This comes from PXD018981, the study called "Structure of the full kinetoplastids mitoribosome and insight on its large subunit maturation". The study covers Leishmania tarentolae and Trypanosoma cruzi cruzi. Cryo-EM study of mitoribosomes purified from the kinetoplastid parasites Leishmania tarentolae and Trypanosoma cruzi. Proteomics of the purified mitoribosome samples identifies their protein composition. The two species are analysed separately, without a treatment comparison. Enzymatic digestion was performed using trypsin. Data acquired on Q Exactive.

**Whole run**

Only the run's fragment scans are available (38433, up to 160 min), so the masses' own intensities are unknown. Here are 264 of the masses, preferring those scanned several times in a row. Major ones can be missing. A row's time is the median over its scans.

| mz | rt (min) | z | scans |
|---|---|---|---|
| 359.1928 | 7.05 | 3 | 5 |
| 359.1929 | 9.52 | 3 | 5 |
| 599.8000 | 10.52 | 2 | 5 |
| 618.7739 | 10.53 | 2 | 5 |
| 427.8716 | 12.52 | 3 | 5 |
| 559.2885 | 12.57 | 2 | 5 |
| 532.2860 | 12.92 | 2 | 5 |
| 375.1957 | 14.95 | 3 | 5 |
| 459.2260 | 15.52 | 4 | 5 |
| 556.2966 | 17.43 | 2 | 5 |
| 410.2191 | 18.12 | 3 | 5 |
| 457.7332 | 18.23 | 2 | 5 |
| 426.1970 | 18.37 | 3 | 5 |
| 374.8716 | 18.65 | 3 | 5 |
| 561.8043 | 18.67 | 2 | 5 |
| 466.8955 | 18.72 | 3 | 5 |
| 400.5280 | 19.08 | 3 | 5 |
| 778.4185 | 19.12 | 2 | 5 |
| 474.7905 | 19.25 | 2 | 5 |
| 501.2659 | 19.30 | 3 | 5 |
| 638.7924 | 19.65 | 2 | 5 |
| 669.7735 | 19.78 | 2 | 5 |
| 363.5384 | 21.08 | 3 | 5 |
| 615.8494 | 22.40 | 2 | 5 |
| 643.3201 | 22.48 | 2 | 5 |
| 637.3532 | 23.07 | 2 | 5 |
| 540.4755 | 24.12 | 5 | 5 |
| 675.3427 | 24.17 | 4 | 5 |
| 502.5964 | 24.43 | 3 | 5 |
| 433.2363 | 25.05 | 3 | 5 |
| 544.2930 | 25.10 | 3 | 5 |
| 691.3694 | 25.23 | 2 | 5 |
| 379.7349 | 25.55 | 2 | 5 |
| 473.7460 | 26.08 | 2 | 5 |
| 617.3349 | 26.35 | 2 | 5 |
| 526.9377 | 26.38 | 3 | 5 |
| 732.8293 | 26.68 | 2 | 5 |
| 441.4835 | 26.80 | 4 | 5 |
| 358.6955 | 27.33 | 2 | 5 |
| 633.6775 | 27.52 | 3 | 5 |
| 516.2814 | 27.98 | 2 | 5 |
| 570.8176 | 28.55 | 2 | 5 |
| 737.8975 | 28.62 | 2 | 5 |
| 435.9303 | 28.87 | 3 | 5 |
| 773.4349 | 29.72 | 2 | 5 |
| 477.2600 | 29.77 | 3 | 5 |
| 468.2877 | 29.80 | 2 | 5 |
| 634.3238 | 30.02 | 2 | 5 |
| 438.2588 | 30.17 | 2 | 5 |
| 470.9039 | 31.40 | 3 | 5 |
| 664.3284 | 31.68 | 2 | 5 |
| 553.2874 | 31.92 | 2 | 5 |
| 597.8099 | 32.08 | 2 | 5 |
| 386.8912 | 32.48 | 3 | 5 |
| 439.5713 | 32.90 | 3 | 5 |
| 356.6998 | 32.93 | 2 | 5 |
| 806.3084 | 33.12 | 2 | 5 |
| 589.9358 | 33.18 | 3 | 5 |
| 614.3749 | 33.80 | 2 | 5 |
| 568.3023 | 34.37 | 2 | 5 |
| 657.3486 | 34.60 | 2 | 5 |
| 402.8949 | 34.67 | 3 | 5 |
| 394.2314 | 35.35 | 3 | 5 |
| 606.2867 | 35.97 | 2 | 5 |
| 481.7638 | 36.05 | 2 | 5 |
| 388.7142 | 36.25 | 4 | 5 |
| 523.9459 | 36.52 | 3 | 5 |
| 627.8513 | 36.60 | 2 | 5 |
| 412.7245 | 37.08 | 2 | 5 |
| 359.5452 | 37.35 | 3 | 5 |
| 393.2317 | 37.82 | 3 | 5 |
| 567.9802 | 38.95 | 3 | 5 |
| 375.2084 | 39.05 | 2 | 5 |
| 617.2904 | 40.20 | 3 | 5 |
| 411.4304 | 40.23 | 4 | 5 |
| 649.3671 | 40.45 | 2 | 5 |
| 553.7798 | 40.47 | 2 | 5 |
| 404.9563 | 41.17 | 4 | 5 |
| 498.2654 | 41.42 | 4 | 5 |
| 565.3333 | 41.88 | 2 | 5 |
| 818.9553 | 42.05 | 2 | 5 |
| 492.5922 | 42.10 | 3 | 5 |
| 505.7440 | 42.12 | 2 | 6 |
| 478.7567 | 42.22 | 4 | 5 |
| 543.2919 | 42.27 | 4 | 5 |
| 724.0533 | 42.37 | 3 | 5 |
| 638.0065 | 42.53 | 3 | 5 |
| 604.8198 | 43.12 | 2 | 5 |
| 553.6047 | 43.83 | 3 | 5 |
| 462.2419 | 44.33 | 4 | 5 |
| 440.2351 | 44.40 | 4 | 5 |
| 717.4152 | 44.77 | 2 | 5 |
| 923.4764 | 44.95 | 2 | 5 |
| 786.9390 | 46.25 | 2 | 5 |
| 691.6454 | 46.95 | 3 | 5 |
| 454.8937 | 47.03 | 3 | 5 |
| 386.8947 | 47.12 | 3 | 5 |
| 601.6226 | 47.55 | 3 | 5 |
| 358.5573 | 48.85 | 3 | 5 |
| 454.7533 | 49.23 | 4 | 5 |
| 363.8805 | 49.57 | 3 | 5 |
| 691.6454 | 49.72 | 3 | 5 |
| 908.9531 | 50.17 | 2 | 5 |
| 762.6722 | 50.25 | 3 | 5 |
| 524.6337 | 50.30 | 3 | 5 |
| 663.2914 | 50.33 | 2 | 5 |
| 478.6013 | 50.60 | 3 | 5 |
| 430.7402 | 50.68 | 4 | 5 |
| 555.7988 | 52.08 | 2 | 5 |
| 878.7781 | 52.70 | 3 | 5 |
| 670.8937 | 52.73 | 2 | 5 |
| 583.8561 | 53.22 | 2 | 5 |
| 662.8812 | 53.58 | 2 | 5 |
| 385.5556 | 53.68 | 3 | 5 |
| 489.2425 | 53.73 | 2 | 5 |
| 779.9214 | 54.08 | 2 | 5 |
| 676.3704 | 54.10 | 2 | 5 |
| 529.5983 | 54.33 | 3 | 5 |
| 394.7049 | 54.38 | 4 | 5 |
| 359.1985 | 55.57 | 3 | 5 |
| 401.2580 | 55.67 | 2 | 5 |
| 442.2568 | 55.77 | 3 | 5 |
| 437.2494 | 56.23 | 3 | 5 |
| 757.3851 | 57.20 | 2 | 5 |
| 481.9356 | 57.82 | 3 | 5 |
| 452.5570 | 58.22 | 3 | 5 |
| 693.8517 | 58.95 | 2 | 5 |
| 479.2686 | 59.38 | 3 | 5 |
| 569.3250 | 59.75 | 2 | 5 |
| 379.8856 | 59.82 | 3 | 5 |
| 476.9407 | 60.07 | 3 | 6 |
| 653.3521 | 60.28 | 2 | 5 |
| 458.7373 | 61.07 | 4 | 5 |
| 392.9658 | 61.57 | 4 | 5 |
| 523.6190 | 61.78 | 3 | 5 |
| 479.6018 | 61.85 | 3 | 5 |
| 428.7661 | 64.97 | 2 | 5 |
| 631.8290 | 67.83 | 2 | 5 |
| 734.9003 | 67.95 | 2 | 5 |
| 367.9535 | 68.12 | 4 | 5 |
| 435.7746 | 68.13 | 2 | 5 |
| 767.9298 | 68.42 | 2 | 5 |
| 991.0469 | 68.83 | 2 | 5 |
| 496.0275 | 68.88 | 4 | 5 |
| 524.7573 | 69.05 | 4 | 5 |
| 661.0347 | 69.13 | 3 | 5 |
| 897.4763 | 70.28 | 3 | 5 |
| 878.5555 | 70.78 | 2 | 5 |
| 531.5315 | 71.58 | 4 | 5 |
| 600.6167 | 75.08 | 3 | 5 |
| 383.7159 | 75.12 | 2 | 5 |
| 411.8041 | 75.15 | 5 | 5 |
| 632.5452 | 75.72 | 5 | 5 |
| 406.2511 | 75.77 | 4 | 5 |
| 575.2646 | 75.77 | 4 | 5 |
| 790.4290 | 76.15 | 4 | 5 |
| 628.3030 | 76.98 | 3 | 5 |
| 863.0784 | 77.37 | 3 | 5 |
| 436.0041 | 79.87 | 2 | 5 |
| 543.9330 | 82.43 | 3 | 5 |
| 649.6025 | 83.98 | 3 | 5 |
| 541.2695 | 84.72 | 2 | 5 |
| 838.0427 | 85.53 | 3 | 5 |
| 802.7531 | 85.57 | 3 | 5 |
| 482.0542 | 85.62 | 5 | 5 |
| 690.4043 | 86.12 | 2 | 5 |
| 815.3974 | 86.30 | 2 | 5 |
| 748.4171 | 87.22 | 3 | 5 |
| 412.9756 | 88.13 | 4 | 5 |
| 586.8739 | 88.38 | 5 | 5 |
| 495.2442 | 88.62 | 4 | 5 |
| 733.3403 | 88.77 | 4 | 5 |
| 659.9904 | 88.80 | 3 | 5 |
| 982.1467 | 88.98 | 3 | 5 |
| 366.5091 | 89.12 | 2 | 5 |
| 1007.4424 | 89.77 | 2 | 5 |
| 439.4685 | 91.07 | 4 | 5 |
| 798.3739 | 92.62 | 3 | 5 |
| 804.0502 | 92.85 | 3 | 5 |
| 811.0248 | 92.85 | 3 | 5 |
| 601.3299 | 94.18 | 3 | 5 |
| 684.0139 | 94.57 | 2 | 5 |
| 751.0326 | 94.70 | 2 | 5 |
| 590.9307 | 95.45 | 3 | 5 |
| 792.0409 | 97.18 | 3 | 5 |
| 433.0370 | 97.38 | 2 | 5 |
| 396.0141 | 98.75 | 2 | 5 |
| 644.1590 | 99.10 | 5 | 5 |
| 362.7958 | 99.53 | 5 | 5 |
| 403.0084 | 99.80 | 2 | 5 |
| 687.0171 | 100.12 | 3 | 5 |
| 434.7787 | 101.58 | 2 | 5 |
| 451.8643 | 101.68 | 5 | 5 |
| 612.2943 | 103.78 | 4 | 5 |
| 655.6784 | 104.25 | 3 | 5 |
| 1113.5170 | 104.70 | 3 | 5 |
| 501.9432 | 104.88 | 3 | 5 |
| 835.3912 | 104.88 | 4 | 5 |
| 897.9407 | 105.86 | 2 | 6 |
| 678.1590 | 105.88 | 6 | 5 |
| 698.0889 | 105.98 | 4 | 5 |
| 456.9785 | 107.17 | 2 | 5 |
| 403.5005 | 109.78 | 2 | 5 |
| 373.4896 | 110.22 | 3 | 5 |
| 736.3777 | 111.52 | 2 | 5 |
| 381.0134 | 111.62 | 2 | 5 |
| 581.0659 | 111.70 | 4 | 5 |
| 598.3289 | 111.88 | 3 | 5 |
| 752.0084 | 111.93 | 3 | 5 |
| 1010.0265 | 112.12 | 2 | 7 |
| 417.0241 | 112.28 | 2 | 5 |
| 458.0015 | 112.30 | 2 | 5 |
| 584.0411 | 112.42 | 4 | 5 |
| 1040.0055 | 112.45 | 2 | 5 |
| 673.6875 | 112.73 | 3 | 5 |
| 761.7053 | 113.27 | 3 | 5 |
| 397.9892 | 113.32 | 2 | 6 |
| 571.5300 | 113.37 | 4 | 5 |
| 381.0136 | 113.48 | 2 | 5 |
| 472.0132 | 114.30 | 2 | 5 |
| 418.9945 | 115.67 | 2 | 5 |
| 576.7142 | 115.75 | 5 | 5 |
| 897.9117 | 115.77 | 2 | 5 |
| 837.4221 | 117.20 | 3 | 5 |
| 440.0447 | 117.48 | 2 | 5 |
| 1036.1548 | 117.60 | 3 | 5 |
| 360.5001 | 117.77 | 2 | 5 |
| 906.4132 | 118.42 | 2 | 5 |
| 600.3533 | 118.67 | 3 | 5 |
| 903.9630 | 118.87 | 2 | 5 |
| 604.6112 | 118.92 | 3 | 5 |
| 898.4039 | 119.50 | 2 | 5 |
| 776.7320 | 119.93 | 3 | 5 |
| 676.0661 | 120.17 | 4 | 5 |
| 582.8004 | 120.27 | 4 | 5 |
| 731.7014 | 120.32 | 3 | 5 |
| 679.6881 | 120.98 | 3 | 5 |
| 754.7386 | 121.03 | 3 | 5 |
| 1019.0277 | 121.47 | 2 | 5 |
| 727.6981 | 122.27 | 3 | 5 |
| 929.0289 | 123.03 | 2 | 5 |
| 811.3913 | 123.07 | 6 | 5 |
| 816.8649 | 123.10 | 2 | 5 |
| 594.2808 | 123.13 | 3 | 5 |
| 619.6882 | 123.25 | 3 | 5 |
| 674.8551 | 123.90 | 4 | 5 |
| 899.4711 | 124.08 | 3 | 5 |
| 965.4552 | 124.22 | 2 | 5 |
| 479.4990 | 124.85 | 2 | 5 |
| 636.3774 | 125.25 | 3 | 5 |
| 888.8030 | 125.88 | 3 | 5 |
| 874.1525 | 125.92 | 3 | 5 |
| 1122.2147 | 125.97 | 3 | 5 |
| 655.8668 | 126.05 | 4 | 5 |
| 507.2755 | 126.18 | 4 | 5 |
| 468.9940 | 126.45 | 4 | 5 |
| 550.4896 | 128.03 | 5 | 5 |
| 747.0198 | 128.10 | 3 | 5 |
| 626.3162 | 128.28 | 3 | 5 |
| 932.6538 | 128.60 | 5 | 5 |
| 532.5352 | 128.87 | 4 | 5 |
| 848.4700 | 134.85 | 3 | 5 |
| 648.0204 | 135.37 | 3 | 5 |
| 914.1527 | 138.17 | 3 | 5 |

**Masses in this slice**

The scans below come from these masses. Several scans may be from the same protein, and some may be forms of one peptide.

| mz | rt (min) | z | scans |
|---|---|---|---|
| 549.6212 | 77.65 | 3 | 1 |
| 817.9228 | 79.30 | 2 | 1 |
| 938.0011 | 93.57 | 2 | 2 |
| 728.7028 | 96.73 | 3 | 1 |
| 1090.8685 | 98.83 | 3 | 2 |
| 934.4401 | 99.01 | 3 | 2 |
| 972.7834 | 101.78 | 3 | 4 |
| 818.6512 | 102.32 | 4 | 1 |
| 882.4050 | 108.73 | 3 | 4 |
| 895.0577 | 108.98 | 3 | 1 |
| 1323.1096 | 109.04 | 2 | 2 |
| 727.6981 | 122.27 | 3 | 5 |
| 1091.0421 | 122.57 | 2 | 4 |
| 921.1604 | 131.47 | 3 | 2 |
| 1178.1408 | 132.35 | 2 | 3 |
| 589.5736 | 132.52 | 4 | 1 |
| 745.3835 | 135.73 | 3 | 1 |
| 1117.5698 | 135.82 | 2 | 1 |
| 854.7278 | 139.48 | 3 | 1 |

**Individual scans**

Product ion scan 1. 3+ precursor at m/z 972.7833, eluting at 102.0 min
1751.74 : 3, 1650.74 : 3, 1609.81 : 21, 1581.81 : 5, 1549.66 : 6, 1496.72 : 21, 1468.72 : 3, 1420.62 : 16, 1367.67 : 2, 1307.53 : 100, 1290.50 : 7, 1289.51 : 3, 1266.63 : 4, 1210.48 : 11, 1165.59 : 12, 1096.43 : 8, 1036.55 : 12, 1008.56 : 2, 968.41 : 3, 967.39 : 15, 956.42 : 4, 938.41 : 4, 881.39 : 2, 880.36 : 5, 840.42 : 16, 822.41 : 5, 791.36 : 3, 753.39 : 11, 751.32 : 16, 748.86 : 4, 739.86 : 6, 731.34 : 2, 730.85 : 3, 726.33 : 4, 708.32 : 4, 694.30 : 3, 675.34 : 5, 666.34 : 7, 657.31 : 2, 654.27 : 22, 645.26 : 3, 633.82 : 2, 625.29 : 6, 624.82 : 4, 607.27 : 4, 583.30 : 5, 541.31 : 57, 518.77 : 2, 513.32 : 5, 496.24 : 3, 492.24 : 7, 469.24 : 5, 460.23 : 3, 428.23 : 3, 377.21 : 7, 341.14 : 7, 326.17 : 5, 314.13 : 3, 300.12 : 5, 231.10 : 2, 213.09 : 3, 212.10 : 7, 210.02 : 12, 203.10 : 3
Explained peaks:
203.10  int(TT)
212.10  int(PN)
213.09  int(PD)
231.10  int(ET)
300.12  int(PDS)
326.17  int(IPD)
341.14  int(PNE)
377.21  y3
428.23  b4
460.23  b9-H2O^2
469.24  b9^2
492.24  y4
496.24  int(PDSPV)
513.32  a5
518.77  b10^2
541.31  b5
583.30  b11^2
607.27  y5
624.82  b12-H2O^2
625.29  int(PDSPVE)
633.82  b12^2
645.26  y12-H2O^2
654.27  y12^2
675.34  b13-H2O^2
694.30  y6
739.86  b14-H2O^2
748.86  b14^2
751.32  y7
753.39  b7
822.41  b8-H2O
840.42  b8
880.36  y8
967.39  y9
1036.55  b10
1096.43  y10
1165.59  b11
1210.48  y11
1266.63  b12
1289.51  y12-H2O
1290.50  y12-NH3
1307.53  y12
1367.67  b13
1420.62  y13
1468.72  a14
1496.72  b14
1549.66  y14
1581.81  a15
1609.81  b15
1751.74  y16
Proposed peptide: DRGVIPDSPVETTELPNESEGSDDTTR
Conf.: almost certain, 99%
Could also be: -
Protein: Trafficking protein particle complex subunit (C3747_97g160, A0A2V2WI27, Trypanosoma cruzi)

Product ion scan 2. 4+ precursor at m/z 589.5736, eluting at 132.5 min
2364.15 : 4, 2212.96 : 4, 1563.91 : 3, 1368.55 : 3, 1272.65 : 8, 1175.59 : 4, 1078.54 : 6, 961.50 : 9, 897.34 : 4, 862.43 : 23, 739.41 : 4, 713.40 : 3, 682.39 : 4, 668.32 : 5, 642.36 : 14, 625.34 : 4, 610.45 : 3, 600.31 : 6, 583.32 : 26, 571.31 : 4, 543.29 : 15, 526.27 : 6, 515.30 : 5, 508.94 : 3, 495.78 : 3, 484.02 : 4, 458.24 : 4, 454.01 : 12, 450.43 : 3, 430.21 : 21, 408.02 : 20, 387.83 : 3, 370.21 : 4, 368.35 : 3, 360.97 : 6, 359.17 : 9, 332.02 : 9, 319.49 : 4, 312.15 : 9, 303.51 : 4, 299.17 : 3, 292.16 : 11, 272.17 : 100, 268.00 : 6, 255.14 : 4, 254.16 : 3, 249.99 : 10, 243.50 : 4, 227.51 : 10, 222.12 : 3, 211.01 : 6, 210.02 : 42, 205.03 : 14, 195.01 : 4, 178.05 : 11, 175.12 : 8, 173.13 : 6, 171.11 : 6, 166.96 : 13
Explained peaks:
171.11  b2
175.12  y1
254.16  y2-H2O
255.14  y2-NH3
272.17  y2
292.16  y5^2
299.17  int(NAI)
312.15  int(DVP)
359.17  int(PFN)
430.21  int(PFNA)
458.24  int(VPFN)
543.29  int(PFNAI)
583.32  y5
600.31  b6
642.36  int(PFNAIV)
682.39  y6
Proposed peptide: AVPFNAIVPPPPSIGTDVPVDPR
Conf.: highly likely, 90%
Could also be: -
Protein: Trafficking protein particle complex subunit (C3747_97g160, A0A2V2WI27, Trypanosoma cruzi)

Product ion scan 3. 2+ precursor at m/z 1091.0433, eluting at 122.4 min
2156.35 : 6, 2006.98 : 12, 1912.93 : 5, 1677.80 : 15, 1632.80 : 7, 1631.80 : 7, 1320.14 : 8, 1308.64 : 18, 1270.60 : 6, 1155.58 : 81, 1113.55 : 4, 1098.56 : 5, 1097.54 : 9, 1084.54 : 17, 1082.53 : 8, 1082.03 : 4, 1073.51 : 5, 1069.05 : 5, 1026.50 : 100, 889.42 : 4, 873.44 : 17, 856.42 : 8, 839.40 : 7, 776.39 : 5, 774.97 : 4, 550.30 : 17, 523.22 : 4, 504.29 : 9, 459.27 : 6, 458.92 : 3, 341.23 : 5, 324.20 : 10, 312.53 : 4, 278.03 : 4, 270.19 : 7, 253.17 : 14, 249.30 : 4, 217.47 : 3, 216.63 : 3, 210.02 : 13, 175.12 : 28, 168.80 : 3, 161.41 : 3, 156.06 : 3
Explained peaks:
175.12  y1
253.17  b2-NH3
270.19  b2
324.20  b3-NH3
341.23  b3
504.29  b4
550.30  y4
776.39  y6
839.40  y14^2
856.42  y7-NH3
873.44  y7
1026.50  b8
1082.03  prec-H2O^2
1082.53  prec-NH3^2
1084.54  y9
1097.54  b9
1155.58  y10
1270.60  y11
1308.64  b11
1631.80  b14
1632.80  b14 13C
1677.80  y14
2006.98  b17
Proposed peptide: LRAYPFYDAPNPPEFVER
Conf.: almost certain, 99%
Could also be: -
Protein: Trafficking protein particle complex subunit (C3747_97g160, A0A2V2WI27, Trypanosoma cruzi)

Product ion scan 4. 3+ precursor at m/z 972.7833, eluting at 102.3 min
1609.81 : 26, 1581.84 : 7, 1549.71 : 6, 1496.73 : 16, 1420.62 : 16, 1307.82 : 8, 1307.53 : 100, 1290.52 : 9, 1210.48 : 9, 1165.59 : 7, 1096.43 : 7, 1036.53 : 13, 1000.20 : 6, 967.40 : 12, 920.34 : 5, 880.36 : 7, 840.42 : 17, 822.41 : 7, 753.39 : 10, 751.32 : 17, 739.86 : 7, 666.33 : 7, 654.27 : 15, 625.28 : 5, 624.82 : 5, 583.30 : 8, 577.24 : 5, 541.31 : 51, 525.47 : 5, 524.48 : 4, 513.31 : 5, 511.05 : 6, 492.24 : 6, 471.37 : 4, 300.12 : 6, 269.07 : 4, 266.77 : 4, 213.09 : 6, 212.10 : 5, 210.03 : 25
The same precursor as scan 1 and at about the same time. Recurring here: scan 1's y7, y8, y9, y10, y11, y12, y12^2 and y13.
Explained peaks:
212.10  int(PN)
213.09  int(PD)
300.12  int(PDS)
492.24  y4
513.31  a5
541.31  b5
583.30  b11^2
624.82  b12-H2O^2
625.28  int(PDSPVE)
654.27  y12^2
739.86  b14-H2O^2
751.32  y7
753.39  b7
822.41  b8-H2O
840.42  b8
880.36  y8
967.40  y9
1036.53  b10
1096.43  y10
1165.59  b11
1210.48  y11
1290.52  y12-NH3
1307.53  y12
1420.62  y13
1496.73  b14
1609.81  b15
Proposed peptide: DRGVIPDSPVETTELPNESEGSDDTTR
Conf.: almost certain, 99%
Could also be: -
Protein: Trafficking protein particle complex subunit (C3747_97g160, A0A2V2WI27, Trypanosoma cruzi)

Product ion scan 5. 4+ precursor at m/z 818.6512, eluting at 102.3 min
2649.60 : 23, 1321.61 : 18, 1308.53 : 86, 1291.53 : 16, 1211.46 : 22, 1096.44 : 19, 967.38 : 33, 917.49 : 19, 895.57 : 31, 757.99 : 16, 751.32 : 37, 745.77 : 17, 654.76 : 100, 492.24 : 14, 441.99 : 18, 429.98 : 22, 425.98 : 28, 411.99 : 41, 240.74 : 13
Relative to scan 1, the neutral mass is about 355.25 Da heavier. The peaks in common include that scan's y4, y7, y9 and y10.
Explained peaks:
492.24  y4
654.76  y12^2
751.32  y7
895.57  b8
917.49  b17-NH3^2
967.38  y9
1096.44  y10
1211.46  y11
1308.53  y12
Proposed peptide: LLKDRGVIPDSPVETTELPN(+0.98)ESEGSDDTTR
Conf.: about even, 60%
Could also be: -
Protein: Trafficking protein particle complex subunit (C3747_97g160, A0A2V2WI27, Trypanosoma cruzi), if the peptide is right

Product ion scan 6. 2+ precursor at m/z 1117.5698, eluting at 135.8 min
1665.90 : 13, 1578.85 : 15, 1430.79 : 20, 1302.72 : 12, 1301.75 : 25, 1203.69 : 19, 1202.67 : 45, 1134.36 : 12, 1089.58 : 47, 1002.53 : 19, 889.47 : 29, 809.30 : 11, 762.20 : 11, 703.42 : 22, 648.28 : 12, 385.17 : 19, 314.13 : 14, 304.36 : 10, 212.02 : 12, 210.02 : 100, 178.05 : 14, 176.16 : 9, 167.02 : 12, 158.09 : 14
Explained peaks:
158.09  a2
314.13  int(PSE)
385.17  int(APSE)
703.42  y6
889.47  y8
1089.58  y10
1202.67  y11
1301.75  y12
1430.79  y13
Proposed peptide: NAPSEASFEVLSLADSQSLLR
Conf.: highly likely, 90%
Could also be: -
Protein: Treble clef zinc finger domain-containing protein (ECC02_000640, A0A7J6YHM5, Trypanosoma cruzi)

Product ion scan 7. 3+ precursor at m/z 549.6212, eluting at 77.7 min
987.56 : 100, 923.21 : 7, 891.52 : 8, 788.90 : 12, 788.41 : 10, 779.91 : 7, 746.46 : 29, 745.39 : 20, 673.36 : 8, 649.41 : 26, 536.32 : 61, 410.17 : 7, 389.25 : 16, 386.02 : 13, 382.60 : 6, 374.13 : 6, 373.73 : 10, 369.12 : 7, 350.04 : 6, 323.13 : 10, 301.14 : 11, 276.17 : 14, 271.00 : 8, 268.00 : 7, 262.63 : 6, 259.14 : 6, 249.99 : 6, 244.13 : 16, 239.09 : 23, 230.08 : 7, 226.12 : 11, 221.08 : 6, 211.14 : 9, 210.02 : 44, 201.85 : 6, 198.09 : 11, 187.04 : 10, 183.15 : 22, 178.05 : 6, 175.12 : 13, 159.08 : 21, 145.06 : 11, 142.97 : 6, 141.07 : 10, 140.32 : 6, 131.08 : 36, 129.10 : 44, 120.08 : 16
Explained peaks:
120.08  imm(F)
131.08  a2
141.07  b2-H2O
145.06  int(SG)
159.08  b2
175.12  y1
183.15  int(PL-CO)
198.09  b3-H2O
211.14  int(PL)
230.08  int(ND)
244.13  int(DK)
259.14  y2-NH3
276.17  y2
373.73  y6^2
374.13  int(GSND)
389.25  y3
536.32  y4
649.41  y5
746.46  y6
788.41  y15^2
788.90  y15^2 13C
987.56  y9
Proposed peptide: ASGSNDKPGSPLFLTR
Conf.: almost certain, 99%
Could also be: -
Protein: Multifunctional fusion protein (ECC02_005281, A0A7J6Y559, Trypanosoma cruzi)

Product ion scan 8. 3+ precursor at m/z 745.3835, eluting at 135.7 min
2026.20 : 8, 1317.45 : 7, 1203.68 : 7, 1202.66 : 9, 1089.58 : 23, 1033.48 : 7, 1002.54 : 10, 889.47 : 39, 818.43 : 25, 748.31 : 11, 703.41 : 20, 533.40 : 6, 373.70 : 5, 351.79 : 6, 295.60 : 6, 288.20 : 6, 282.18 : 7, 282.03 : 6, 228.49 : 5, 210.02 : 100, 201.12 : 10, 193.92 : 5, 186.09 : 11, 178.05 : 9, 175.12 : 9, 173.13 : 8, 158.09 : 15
Same neutral mass as scan 6, in a different charge state and at about the same time. Recurring here: scan 6's y6, y8, y10 and y11.
Explained peaks:
158.09  a2
173.13  int(LS-CO)
175.12  y1
186.09  b2
201.12  int(LS)
288.20  y2
703.41  y6
818.43  y7
889.47  y8
1002.54  y9
1089.58  y10
1202.66  y11
Proposed peptide: NAPSEASFEVLSLADSQSLLR
Conf.: highly likely, 90%
Could also be: -
Protein: Treble clef zinc finger domain-containing protein (ECC02_000640, A0A7J6YHM5, Trypanosoma cruzi)

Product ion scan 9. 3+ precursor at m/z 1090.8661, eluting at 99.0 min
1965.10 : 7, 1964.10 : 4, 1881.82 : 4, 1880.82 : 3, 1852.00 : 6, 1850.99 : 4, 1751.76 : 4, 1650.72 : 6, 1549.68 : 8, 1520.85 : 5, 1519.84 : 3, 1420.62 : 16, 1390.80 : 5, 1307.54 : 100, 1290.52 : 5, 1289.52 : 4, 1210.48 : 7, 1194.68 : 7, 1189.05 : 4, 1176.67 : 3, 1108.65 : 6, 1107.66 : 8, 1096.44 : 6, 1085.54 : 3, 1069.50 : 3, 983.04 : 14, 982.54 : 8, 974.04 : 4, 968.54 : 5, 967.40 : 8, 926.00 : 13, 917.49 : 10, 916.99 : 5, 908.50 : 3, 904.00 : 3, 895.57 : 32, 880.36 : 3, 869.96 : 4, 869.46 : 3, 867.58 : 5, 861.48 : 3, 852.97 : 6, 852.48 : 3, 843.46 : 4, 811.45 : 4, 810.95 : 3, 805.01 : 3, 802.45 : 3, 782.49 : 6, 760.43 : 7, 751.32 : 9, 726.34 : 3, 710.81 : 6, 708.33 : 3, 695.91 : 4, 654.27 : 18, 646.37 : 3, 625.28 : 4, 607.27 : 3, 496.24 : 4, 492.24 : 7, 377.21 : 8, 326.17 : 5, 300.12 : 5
Compared with scan 1, the neutral mass is about 354.25 Da heavier. Recurring here: scan 1's y9, y10, y11, y12, y12^2, y13, y14 and y16. Moved by the same mass, divided by the ion's charge: scan 1's b4 to 782.49 (b7 here), b5 to 895.57 (b8 here), b7 to 1107.66 (b10 here), b8 to 1194.68 (b11 here), b9^2 to 646.37 (b12^2 here).
Explained peaks:
300.12  int(PDS)
326.17  int(IPD)
377.21  y3
492.24  y4
496.24  int(PDSPV)
607.27  y5
625.28  int(PDSPVE)
646.37  b12^2
654.27  y12^2
695.91  b13^2
710.81  y13^2
751.32  y7
760.43  b14^2
782.49  b7
810.95  b15^2
811.45  b15^2 13C
852.48  b16-H2O^2
852.97  b16-NH3^2
861.48  b16^2
867.58  a8
880.36  y8
895.57  b8
916.99  b17-H2O^2
917.49  b17-NH3^2
926.00  b17^2
967.40  y9
982.54  b18^2
983.04  b18^2 13C
1096.44  y10
1107.66  b10
1176.67  b11-H2O
1194.68  b11
1210.48  y11
1289.52  y12-H2O
1290.52  y12-NH3
1307.54  y12
1390.80  b13
1420.62  y13
1519.84  b14
1520.85  b14 13C
1549.68  y14
1650.72  y15
1751.76  y16
1850.99  b17
1852.00  b17 13C
1880.82  y17
1881.82  y17 13C
Proposed peptide: LLKDRGVIPDSPVETTELPNESEGSDDTTR
Conf.: almost certain, 99%
Could also be: -
Protein: Trafficking protein particle complex subunit (C3747_97g160, A0A2V2WI27, Trypanosoma cruzi)

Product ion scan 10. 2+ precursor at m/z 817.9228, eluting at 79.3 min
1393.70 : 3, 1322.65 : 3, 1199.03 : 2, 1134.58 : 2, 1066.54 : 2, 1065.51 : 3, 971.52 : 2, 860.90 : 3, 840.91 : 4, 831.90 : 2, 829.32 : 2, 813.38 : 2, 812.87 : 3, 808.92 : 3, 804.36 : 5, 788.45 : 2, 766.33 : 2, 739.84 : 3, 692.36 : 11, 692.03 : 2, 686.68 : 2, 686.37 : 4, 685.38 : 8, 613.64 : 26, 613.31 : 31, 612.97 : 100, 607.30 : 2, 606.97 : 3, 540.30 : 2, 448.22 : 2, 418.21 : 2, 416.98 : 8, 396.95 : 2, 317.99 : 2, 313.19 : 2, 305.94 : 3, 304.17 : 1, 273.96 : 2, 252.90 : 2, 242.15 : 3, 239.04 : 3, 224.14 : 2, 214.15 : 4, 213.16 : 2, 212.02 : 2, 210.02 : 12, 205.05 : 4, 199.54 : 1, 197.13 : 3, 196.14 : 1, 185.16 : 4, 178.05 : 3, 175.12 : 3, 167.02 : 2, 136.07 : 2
Explained peaks:
136.07  imm(Y)
214.15  a2
224.14  b2-H2O
242.15  b2
313.19  b3
685.38  y6
808.92  prec-H2O^2
971.52  y9
1134.58  y10
1322.65  y12
1393.70  y13
Proposed peptide: QLATSYNATPELAQK
Conf.: highly likely, 90%
Could also be: -
Protein: Multifunctional fusion protein (ECC02_005281, A0A7J6Y559, Trypanosoma cruzi)

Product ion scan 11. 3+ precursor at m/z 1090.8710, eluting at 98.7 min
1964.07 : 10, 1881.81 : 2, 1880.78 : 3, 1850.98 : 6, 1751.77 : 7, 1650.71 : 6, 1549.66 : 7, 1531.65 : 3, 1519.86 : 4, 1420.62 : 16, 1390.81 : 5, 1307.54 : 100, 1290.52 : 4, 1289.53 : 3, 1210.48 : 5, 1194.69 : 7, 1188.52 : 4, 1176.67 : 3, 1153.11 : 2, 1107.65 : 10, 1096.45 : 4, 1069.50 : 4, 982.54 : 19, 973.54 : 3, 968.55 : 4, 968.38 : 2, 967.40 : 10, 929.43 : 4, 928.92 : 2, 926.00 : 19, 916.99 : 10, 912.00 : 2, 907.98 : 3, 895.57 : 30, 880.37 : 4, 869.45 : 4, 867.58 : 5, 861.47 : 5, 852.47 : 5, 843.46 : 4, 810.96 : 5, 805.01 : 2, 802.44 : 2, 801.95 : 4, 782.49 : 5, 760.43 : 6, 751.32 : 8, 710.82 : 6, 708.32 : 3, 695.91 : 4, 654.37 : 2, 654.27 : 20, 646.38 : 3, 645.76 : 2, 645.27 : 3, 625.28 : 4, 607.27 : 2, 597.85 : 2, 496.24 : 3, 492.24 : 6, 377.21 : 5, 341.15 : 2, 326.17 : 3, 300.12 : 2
The same precursor as scan 9 and at about the same time. Recurring here: scan 9's y11, y12, y12^2, y13, y13^2, y14, y15 and y16.
Explained peaks:
300.12  int(PDS)
326.17  int(IPD)
341.15  int(PNE)
377.21  y3
492.24  y4
496.24  int(PDSPV)
597.85  b11^2
607.27  y5
625.28  int(PDSPVE)
645.27  y12-H2O^2
645.76  y12-NH3^2
646.38  b12^2
654.27  y12^2
695.91  b13^2
710.82  y13^2
751.32  y7
760.43  b14^2
782.49  b7
801.95  b15-H2O^2
802.44  b15-NH3^2
810.96  b15^2
852.47  b16-H2O^2
861.47  b16^2
867.58  a8
880.37  y8
895.57  b8
916.99  b17-H2O^2
926.00  b17^2
967.40  y9
973.54  b18-H2O^2
982.54  b18^2
1096.45  y10
1107.65  b10
1176.67  b11-H2O
1188.52  y22^2
1194.69  b11
1210.48  y11
1289.53  y12-H2O
1290.52  y12-NH3
1307.54  y12
1390.81  b13
1420.62  y13
1519.86  b14
1531.65  y14-H2O
1549.66  y14
1650.71  y15
1751.77  y16
1850.98  b17
1964.07  b18
Proposed peptide: LLKDRGVIPDSPVETTELPNESEGSDDTTR
Conf.: almost certain, 99%
Could also be: -
Protein: Trafficking protein particle complex subunit (C3747_97g160, A0A2V2WI27, Trypanosoma cruzi)

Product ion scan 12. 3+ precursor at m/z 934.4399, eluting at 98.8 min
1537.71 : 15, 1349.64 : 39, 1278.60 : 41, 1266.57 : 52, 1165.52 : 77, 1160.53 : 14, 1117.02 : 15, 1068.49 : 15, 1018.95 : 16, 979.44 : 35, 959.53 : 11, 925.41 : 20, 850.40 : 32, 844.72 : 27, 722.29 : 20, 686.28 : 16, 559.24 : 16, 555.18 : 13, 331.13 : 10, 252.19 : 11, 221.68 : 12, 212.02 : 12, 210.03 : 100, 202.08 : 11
Explained peaks:
331.13  int(NES)
844.72  y23^3
850.40  y7
1018.95  y18^2
1068.49  y19^2
1117.02  y20^2
1160.53  y21^2
1266.57  y23^2
Proposed peptide: GVIPDSPVETTELPNESEGSDDTTRR
Conf.: about even, 60%
Could also be: -
Protein: Trafficking protein particle complex subunit (C3747_97g160, A0A2V2WI27, Trypanosoma cruzi), if the peptide is right

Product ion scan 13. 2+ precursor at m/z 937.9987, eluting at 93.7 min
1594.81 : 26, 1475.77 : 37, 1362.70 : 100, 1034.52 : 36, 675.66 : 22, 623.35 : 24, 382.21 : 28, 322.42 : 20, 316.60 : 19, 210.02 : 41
Explained peaks:
382.21  b5-H2O
623.35  b8-H2O
1034.52  y10
1362.70  y14
1475.77  y15
Proposed peptide: GLGTALGASLSSTANKAEAR
Conf.: about even, 60%
Could also be: -
Protein: Treble clef zinc finger domain-containing protein (ECC02_000640, A0A7J6YHM5, Trypanosoma cruzi), if the peptide is right

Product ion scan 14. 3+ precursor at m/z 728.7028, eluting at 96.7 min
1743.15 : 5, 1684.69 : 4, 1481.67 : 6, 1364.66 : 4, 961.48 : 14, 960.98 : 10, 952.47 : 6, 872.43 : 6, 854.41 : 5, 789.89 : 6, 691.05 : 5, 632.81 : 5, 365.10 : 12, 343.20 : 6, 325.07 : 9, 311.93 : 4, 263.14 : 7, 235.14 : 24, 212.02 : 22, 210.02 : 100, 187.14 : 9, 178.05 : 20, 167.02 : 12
Explained peaks: nothing assigned
Proposed peptide: none found

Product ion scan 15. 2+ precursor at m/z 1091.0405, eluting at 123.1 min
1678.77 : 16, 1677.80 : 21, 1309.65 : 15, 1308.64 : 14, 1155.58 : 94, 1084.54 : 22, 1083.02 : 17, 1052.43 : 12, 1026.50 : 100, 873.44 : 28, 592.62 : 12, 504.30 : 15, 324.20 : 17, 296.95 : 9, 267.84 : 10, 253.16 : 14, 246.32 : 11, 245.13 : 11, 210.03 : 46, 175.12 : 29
Same precursor as scan 3. The peaks in common include that scan's b4, b8, b11, y1, y7, y9, y10 and y14.
Explained peaks:
175.12  y1
245.13  int(PF)
253.16  b2-NH3
324.20  b3-NH3
504.30  b4
873.44  y7
1026.50  b8
1084.54  y9
1155.58  y10
1308.64  b11
1677.80  y14
Proposed peptide: LRAYPFYDAPNPPEFVER
Conf.: highly likely, 90%
Could also be: -
Protein: Trafficking protein particle complex subunit (C3747_97g160, A0A2V2WI27, Trypanosoma cruzi)

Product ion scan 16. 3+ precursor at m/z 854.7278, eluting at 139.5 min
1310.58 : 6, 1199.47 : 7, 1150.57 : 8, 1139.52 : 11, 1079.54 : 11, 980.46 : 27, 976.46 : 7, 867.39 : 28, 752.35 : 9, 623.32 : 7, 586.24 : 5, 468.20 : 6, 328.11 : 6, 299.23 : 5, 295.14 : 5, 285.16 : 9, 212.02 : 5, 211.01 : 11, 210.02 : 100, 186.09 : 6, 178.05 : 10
Explained peaks:
285.16  b3
328.11  int(PDD)
623.32  y5
752.35  y6
867.39  y7
980.46  y8
1079.54  y9
1139.52  y19^2
1150.57  y10
Proposed peptide: VGQPDDFKSFMC(+57.02)AVIDETAFER
Conf.: highly likely, 90%
Could also be: -
Protein: Multifunctional fusion protein (ECC02_005281, A0A7J6Y559, Trypanosoma cruzi)

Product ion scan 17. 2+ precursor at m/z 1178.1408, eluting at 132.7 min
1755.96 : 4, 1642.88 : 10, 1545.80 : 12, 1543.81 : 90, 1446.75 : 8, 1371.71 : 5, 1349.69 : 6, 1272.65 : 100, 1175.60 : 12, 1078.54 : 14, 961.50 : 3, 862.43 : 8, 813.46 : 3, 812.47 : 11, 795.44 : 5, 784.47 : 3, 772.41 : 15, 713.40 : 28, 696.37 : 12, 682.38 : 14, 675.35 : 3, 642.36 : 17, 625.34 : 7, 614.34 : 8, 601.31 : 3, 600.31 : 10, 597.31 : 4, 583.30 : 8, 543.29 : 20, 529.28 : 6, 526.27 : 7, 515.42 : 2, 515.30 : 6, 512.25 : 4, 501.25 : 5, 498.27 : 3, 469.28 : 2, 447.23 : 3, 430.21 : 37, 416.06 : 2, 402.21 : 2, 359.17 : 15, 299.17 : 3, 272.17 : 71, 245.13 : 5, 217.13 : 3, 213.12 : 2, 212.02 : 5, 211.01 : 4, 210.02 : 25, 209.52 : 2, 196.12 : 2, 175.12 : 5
Same neutral mass as scan 2, at another charge and at about the same time. Shared peaks include scan 2's b6, y1, y2 and y6.
Explained peaks:
175.12  y1
217.13  int(PF-CO)
245.13  int(PF)
272.17  y2
299.17  int(NAI)
359.17  int(PFN)
430.21  int(PFNA)
512.25  b5-NH3
529.28  b5
543.29  int(PFNAI)
600.31  b6
642.36  int(PFNAIV)
675.35  y13^2
682.38  y6
696.37  b7-NH3
713.40  b7
772.41  y15^2
784.47  a8
795.44  b8-NH3
812.47  b8
1349.69  y13
1446.75  y14
1543.81  y15
1642.88  y16
1755.96  y17
Proposed peptide: AVPFNAIVPPPPSIGTDVPVDPR
Conf.: highly likely, 90%
Could also be: -
Protein: Trafficking protein particle complex subunit (C3747_97g160, A0A2V2WI27, Trypanosoma cruzi)

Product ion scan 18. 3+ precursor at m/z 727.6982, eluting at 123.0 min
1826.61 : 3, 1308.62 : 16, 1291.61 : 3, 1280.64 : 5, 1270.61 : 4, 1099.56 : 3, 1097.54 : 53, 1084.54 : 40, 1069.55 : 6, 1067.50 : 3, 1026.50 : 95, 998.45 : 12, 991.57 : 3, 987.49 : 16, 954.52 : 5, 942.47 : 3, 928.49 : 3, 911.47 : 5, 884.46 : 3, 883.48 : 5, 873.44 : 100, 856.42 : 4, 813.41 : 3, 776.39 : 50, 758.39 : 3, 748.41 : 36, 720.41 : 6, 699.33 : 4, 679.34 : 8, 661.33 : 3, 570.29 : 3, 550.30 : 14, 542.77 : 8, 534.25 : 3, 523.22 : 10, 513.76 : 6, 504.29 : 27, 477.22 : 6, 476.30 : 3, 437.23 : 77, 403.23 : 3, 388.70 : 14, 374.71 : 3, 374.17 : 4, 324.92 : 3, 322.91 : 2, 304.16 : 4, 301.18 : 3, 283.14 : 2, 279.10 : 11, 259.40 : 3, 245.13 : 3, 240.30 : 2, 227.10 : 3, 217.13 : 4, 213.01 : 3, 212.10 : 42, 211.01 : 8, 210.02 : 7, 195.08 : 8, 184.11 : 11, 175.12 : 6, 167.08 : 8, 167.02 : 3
The same neutral mass as scan 3, at another charge. Shared peaks include that scan's b9, b11, y1, y4, y6, y7, y9 and y11.
Explained peaks:
175.12  y1
184.11  int(PN-CO)
212.10  int(PN)
217.13  int(PF-CO)
227.10  int(PE)
245.13  int(PF)
279.10  int(YD)
283.14  int(APN)
301.18  b5^2
304.16  y2
374.17  int(PEF)
374.71  b6^2
388.70  y6^2
403.23  y3
437.23  y7^2
476.30  a4
504.29  b4
513.76  b8^2
523.22  int(PFYD)
542.77  y9^2
550.30  y4
570.29  int(PPEFV)
661.33  y5-H2O
679.34  y5
720.41  a6
748.41  b6
758.39  y6-H2O
776.39  y6
856.42  y7-NH3
873.44  y7
883.48  a7
911.47  b7
987.49  y8
1026.50  b8
1067.50  y9-NH3
1069.55  a9
1084.54  y9
1097.54  b9
1270.61  y11
1280.64  a11
1291.61  b11-NH3
1308.62  b11
Proposed peptide: LRAYPFYDAPNPPEFVER
Conf.: almost certain, 99%
Could also be: -
Protein: Trafficking protein particle complex subunit (C3747_97g160, A0A2V2WI27, Trypanosoma cruzi)

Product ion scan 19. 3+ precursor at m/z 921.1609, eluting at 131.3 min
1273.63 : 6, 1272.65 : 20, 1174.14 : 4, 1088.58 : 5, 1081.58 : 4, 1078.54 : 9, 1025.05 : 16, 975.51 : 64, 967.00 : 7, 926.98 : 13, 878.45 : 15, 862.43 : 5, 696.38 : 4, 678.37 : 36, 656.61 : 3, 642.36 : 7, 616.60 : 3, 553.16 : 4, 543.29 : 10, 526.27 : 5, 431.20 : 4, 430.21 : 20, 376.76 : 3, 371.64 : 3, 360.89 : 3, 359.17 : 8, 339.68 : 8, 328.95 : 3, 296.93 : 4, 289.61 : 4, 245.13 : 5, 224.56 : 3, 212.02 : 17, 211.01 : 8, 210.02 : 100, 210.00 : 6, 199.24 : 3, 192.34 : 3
Compared with scan 17, this peptide measures about 406.19 Da heavier. Moved by the same mass, divided by the ion's charge: scan 17's y2 to 678.37 (y5 here), y6 to 1088.58 (y9 here), y13^2 to 878.45 (y16^2 here), y15^2 to 975.51 (y18^2 here).
Explained peaks:
339.68  y5^2
359.17  int(PFN)
430.21  int(PFNA)
543.29  int(PFNAI)
642.36  int(PFNAIV)
678.37  y5
696.38  b7-NH3
878.45  y16^2
926.98  y17^2
967.00  y18-NH3^2
975.51  y18^2
1025.05  y19^2
1081.58  y20^2
1088.58  y9
Proposed peptide: AVPFNAIVPPPPSIGTDVPVDPRSYR
Conf.: highly likely, 90%
Could also be: -
Protein: Trafficking protein particle complex subunit (C3747_97g160, A0A2V2WI27, Trypanosoma cruzi)

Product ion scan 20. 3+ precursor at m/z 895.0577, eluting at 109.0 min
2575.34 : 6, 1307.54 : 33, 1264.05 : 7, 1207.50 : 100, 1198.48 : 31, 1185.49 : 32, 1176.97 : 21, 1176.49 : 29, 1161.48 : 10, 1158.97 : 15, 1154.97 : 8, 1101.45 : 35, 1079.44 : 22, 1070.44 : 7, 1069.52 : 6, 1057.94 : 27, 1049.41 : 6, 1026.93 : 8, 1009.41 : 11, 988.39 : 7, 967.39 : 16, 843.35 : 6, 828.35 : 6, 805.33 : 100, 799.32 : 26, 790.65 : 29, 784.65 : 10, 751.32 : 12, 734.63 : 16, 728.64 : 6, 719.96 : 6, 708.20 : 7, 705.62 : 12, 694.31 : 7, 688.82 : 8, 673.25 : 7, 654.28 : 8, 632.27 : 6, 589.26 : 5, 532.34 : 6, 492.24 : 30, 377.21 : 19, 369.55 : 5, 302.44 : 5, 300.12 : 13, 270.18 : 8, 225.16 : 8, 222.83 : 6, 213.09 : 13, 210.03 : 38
Relative to scan 1, the neutral mass is about 233.18 Da lighter. Shared peaks include scan 1's y3, y4, y6, y7, y9, y12 and y12^2.
Explained peaks:
213.09  int(PD)
270.18  b3
300.12  int(PDS)
377.21  y3
492.24  y4
589.26  y5-H2O
654.28  y12^2
694.31  y6
751.32  y7
805.33  y22^3
967.39  y9
1009.41  y18^2
1049.41  y19-NH3^2
1057.94  y19^2
1101.45  y20^2
1158.97  y21^2
1198.48  y22-H2O^2
1207.50  y22^2
1264.05  y23^2
1307.54  y12
Proposed peptide: GVIPDSPVETTELPNESEGSDDTTR and a calcium ion in place of two protons (+37.947 Da), position not fixed by the fragments
Conf.: highly likely, 90%
Could also be: -
Protein: Trafficking protein particle complex subunit (C3747_97g160, A0A2V2WI27, Trypanosoma cruzi)

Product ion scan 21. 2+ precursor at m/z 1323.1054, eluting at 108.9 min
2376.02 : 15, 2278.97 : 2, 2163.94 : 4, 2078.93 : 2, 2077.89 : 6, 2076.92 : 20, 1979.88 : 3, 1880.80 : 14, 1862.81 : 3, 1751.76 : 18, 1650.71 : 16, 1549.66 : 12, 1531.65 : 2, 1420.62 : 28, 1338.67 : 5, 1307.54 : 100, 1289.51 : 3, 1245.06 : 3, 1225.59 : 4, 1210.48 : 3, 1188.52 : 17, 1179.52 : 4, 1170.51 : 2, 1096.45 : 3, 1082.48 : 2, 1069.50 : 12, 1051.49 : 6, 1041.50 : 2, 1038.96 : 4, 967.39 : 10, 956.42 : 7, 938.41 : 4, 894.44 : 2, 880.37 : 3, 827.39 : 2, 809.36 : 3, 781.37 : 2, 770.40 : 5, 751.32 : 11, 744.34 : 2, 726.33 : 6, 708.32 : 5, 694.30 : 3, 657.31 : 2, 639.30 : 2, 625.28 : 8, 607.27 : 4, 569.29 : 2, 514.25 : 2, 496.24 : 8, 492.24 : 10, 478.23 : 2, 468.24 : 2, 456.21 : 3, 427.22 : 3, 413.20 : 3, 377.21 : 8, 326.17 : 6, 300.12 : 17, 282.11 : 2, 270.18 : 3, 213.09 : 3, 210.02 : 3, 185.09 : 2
Against scan 20, this peptide measures about 37.96 Da lighter. Shared peaks include that scan's b3, y3, y4, y6, y7, y9 and y12. Moved by the same mass, divided by the ion's charge: that scan's y19^2 to 1038.96, y20^2 to 1082.48, y22^2 to 1188.52, y23^2 to 1245.06.
Explained peaks:
185.09  int(SP)
213.09  int(PD)
270.18  b3
282.11  int(PDS-H2O)
300.12  int(PDS)
326.17  int(IPD)
377.21  y3
413.20  int(IPDS)
427.22  int(PVET)
492.24  y4
496.24  int(PDSPV)
569.29  b6
607.27  y5
625.28  int(PDSPVE)
657.31  int(PVETTE)
694.30  y6
751.32  y7
880.37  y8
894.44  b9
967.39  y9
1038.96  y19^2
1082.48  y20^2
1096.45  y10
1179.52  y22-H2O^2
1188.52  y22^2
1210.48  y11
1225.59  b12
1245.06  y23^2
1289.51  y12-H2O
1307.54  y12
1338.67  b13
1420.62  y13
1531.65  y14-H2O
1549.66  y14
1650.71  y15
1751.76  y16
1862.81  y17-H2O
1880.80  y17
1979.88  y18
2076.92  y19
2163.94  y20
2278.97  y21
2376.02  y22
Proposed peptide: GVIPDSPVETTELPNESEGSDDTTR
Conf.: almost certain, 99%
Could also be: -
Protein: Trafficking protein particle complex subunit (C3747_97g160, A0A2V2WI27, Trypanosoma cruzi)

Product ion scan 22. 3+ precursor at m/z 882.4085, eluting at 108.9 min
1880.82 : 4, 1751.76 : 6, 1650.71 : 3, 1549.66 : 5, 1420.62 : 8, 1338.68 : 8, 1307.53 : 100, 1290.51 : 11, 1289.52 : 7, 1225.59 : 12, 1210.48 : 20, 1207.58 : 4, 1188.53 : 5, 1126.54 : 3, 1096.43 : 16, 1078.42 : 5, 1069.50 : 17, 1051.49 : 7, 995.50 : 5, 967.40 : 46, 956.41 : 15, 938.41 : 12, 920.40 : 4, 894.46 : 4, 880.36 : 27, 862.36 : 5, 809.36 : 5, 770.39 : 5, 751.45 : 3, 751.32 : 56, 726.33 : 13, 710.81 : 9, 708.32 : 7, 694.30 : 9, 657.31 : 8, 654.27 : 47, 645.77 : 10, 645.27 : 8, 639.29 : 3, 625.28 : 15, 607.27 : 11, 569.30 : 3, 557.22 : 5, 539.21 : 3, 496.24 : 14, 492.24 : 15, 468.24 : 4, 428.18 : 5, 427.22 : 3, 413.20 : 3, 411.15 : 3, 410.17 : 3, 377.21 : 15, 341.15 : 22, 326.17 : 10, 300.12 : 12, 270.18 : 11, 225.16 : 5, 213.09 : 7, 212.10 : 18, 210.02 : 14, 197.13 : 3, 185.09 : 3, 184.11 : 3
The same neutral mass as scan 21, at another charge and at about the same time. Shared peaks include that scan's y10, y11, y12, y13, y14, y15, y16 and y22^2.
Explained peaks:
184.11  int(PN-CO)
185.09  int(SP)
197.13  int(PV)
212.10  int(PN)
213.09  int(PD)
270.18  b3
300.12  int(PDS)
326.17  int(IPD)
341.15  int(PNE)
377.21  y3
413.20  int(IPDS)
427.22  int(PVET)
428.18  int(PNES)
492.24  y4
496.24  int(PDSPV)
557.22  int(PNESE)
569.30  b6
607.27  y5
625.28  int(PDSPVE)
645.27  y12-H2O^2
645.77  y12-H2O^2 13C
654.27  y12^2
657.31  int(PVETTE)
694.30  y6
710.81  y13^2
751.32  y7
862.36  y8-H2O
880.36  y8
894.46  b9
967.40  y9
995.50  b10
1078.42  y10-H2O
1096.43  y10
1188.53  y22^2
1207.58  b12-H2O
1210.48  y11
1225.59  b12
1289.52  y12-H2O
1290.51  y12-NH3
1307.53  y12
1338.68  b13
1420.62  y13
1549.66  y14
1650.71  y15
1751.76  y16
Proposed peptide: GVIPDSPVETTELPNESEGSDDTTR
Conf.: almost certain, 99%
Could also be: -
Protein: Trafficking protein particle complex subunit (C3747_97g160, A0A2V2WI27, Trypanosoma cruzi)

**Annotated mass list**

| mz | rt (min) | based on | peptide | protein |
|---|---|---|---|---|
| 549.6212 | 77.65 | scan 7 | ASGSNDKPGSPLFLTR | Multifunctional fusion protein (A0A7J6Y559) |
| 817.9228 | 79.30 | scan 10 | QLATSYNATPELAQK | Multifunctional fusion protein (A0A7J6Y559) |
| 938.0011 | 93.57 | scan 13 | GLGTALGASLSSTANKAEAR (uncertain) | Treble clef zinc finger domain-containing protein (A0A7J6YHM5), if the peptide is right |
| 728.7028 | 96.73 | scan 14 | no label | - |
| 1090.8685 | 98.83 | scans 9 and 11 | LLKDRGVIPDSPVETTELPNESEGSDDTTR | Trafficking protein particle complex subunit (A0A2V2WI27) |
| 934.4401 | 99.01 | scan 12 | GVIPDSPVETTELPNESEGSDDTTRR (uncertain) | Trafficking protein particle complex subunit (A0A2V2WI27), if the peptide is right |
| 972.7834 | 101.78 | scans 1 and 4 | DRGVIPDSPVETTELPNESEGSDDTTR | Trafficking protein particle complex subunit (A0A2V2WI27) |
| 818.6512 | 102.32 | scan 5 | LLKDRGVIPDSPVETTELPN(+0.98)ESEGSDDTTR (uncertain) | Trafficking protein particle complex subunit (A0A2V2WI27), if the peptide is right |
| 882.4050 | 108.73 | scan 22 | GVIPDSPVETTELPNESEGSDDTTR | Trafficking protein particle complex subunit (A0A2V2WI27) |
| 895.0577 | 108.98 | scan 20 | GVIPDSPVETTELPNESEGSDDTTR with a calcium ion in place of two protons (+37.947 Da); the site is not settled | Trafficking protein particle complex subunit (A0A2V2WI27) |
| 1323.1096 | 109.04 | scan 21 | GVIPDSPVETTELPNESEGSDDTTR | Trafficking protein particle complex subunit (A0A2V2WI27) |
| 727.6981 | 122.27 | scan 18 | LRAYPFYDAPNPPEFVER | Trafficking protein particle complex subunit (A0A2V2WI27) |
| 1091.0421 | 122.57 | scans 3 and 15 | LRAYPFYDAPNPPEFVER | Trafficking protein particle complex subunit (A0A2V2WI27) |
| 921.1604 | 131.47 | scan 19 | AVPFNAIVPPPPSIGTDVPVDPRSYR | Trafficking protein particle complex subunit (A0A2V2WI27) |
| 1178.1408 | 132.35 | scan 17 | AVPFNAIVPPPPSIGTDVPVDPR | Trafficking protein particle complex subunit (A0A2V2WI27) |
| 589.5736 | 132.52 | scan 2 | AVPFNAIVPPPPSIGTDVPVDPR | Trafficking protein particle complex subunit (A0A2V2WI27) |
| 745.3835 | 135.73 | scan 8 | NAPSEASFEVLSLADSQSLLR | Treble clef zinc finger domain-containing protein (A0A7J6YHM5) |
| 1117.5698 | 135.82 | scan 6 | NAPSEASFEVLSLADSQSLLR | Treble clef zinc finger domain-containing protein (A0A7J6YHM5) |
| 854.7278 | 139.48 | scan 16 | VGQPDDFKSFMC(+57.02)AVIDETAFER | Multifunctional fusion protein (A0A7J6Y559) |

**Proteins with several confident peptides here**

- Scans 1, 2, 3, 4, 9, 11, 15, 17, 18, 19, 20, 21 and 22: 6 peptides of Trafficking protein particle complex subunit (C3747_97g160, A0A2V2WI27, Trypanosoma cruzi). These scans cover residues 180-253 of its 256 residues. Scans 5 and 12 may belong here too.
- Scans 7, 10 and 16: 3 peptides of Multifunctional fusion protein (ECC02_005281, A0A7J6Y559, Trypanosoma cruzi). These scans cover residues 76-90, 365-386 and 517-532 of its 561 residues.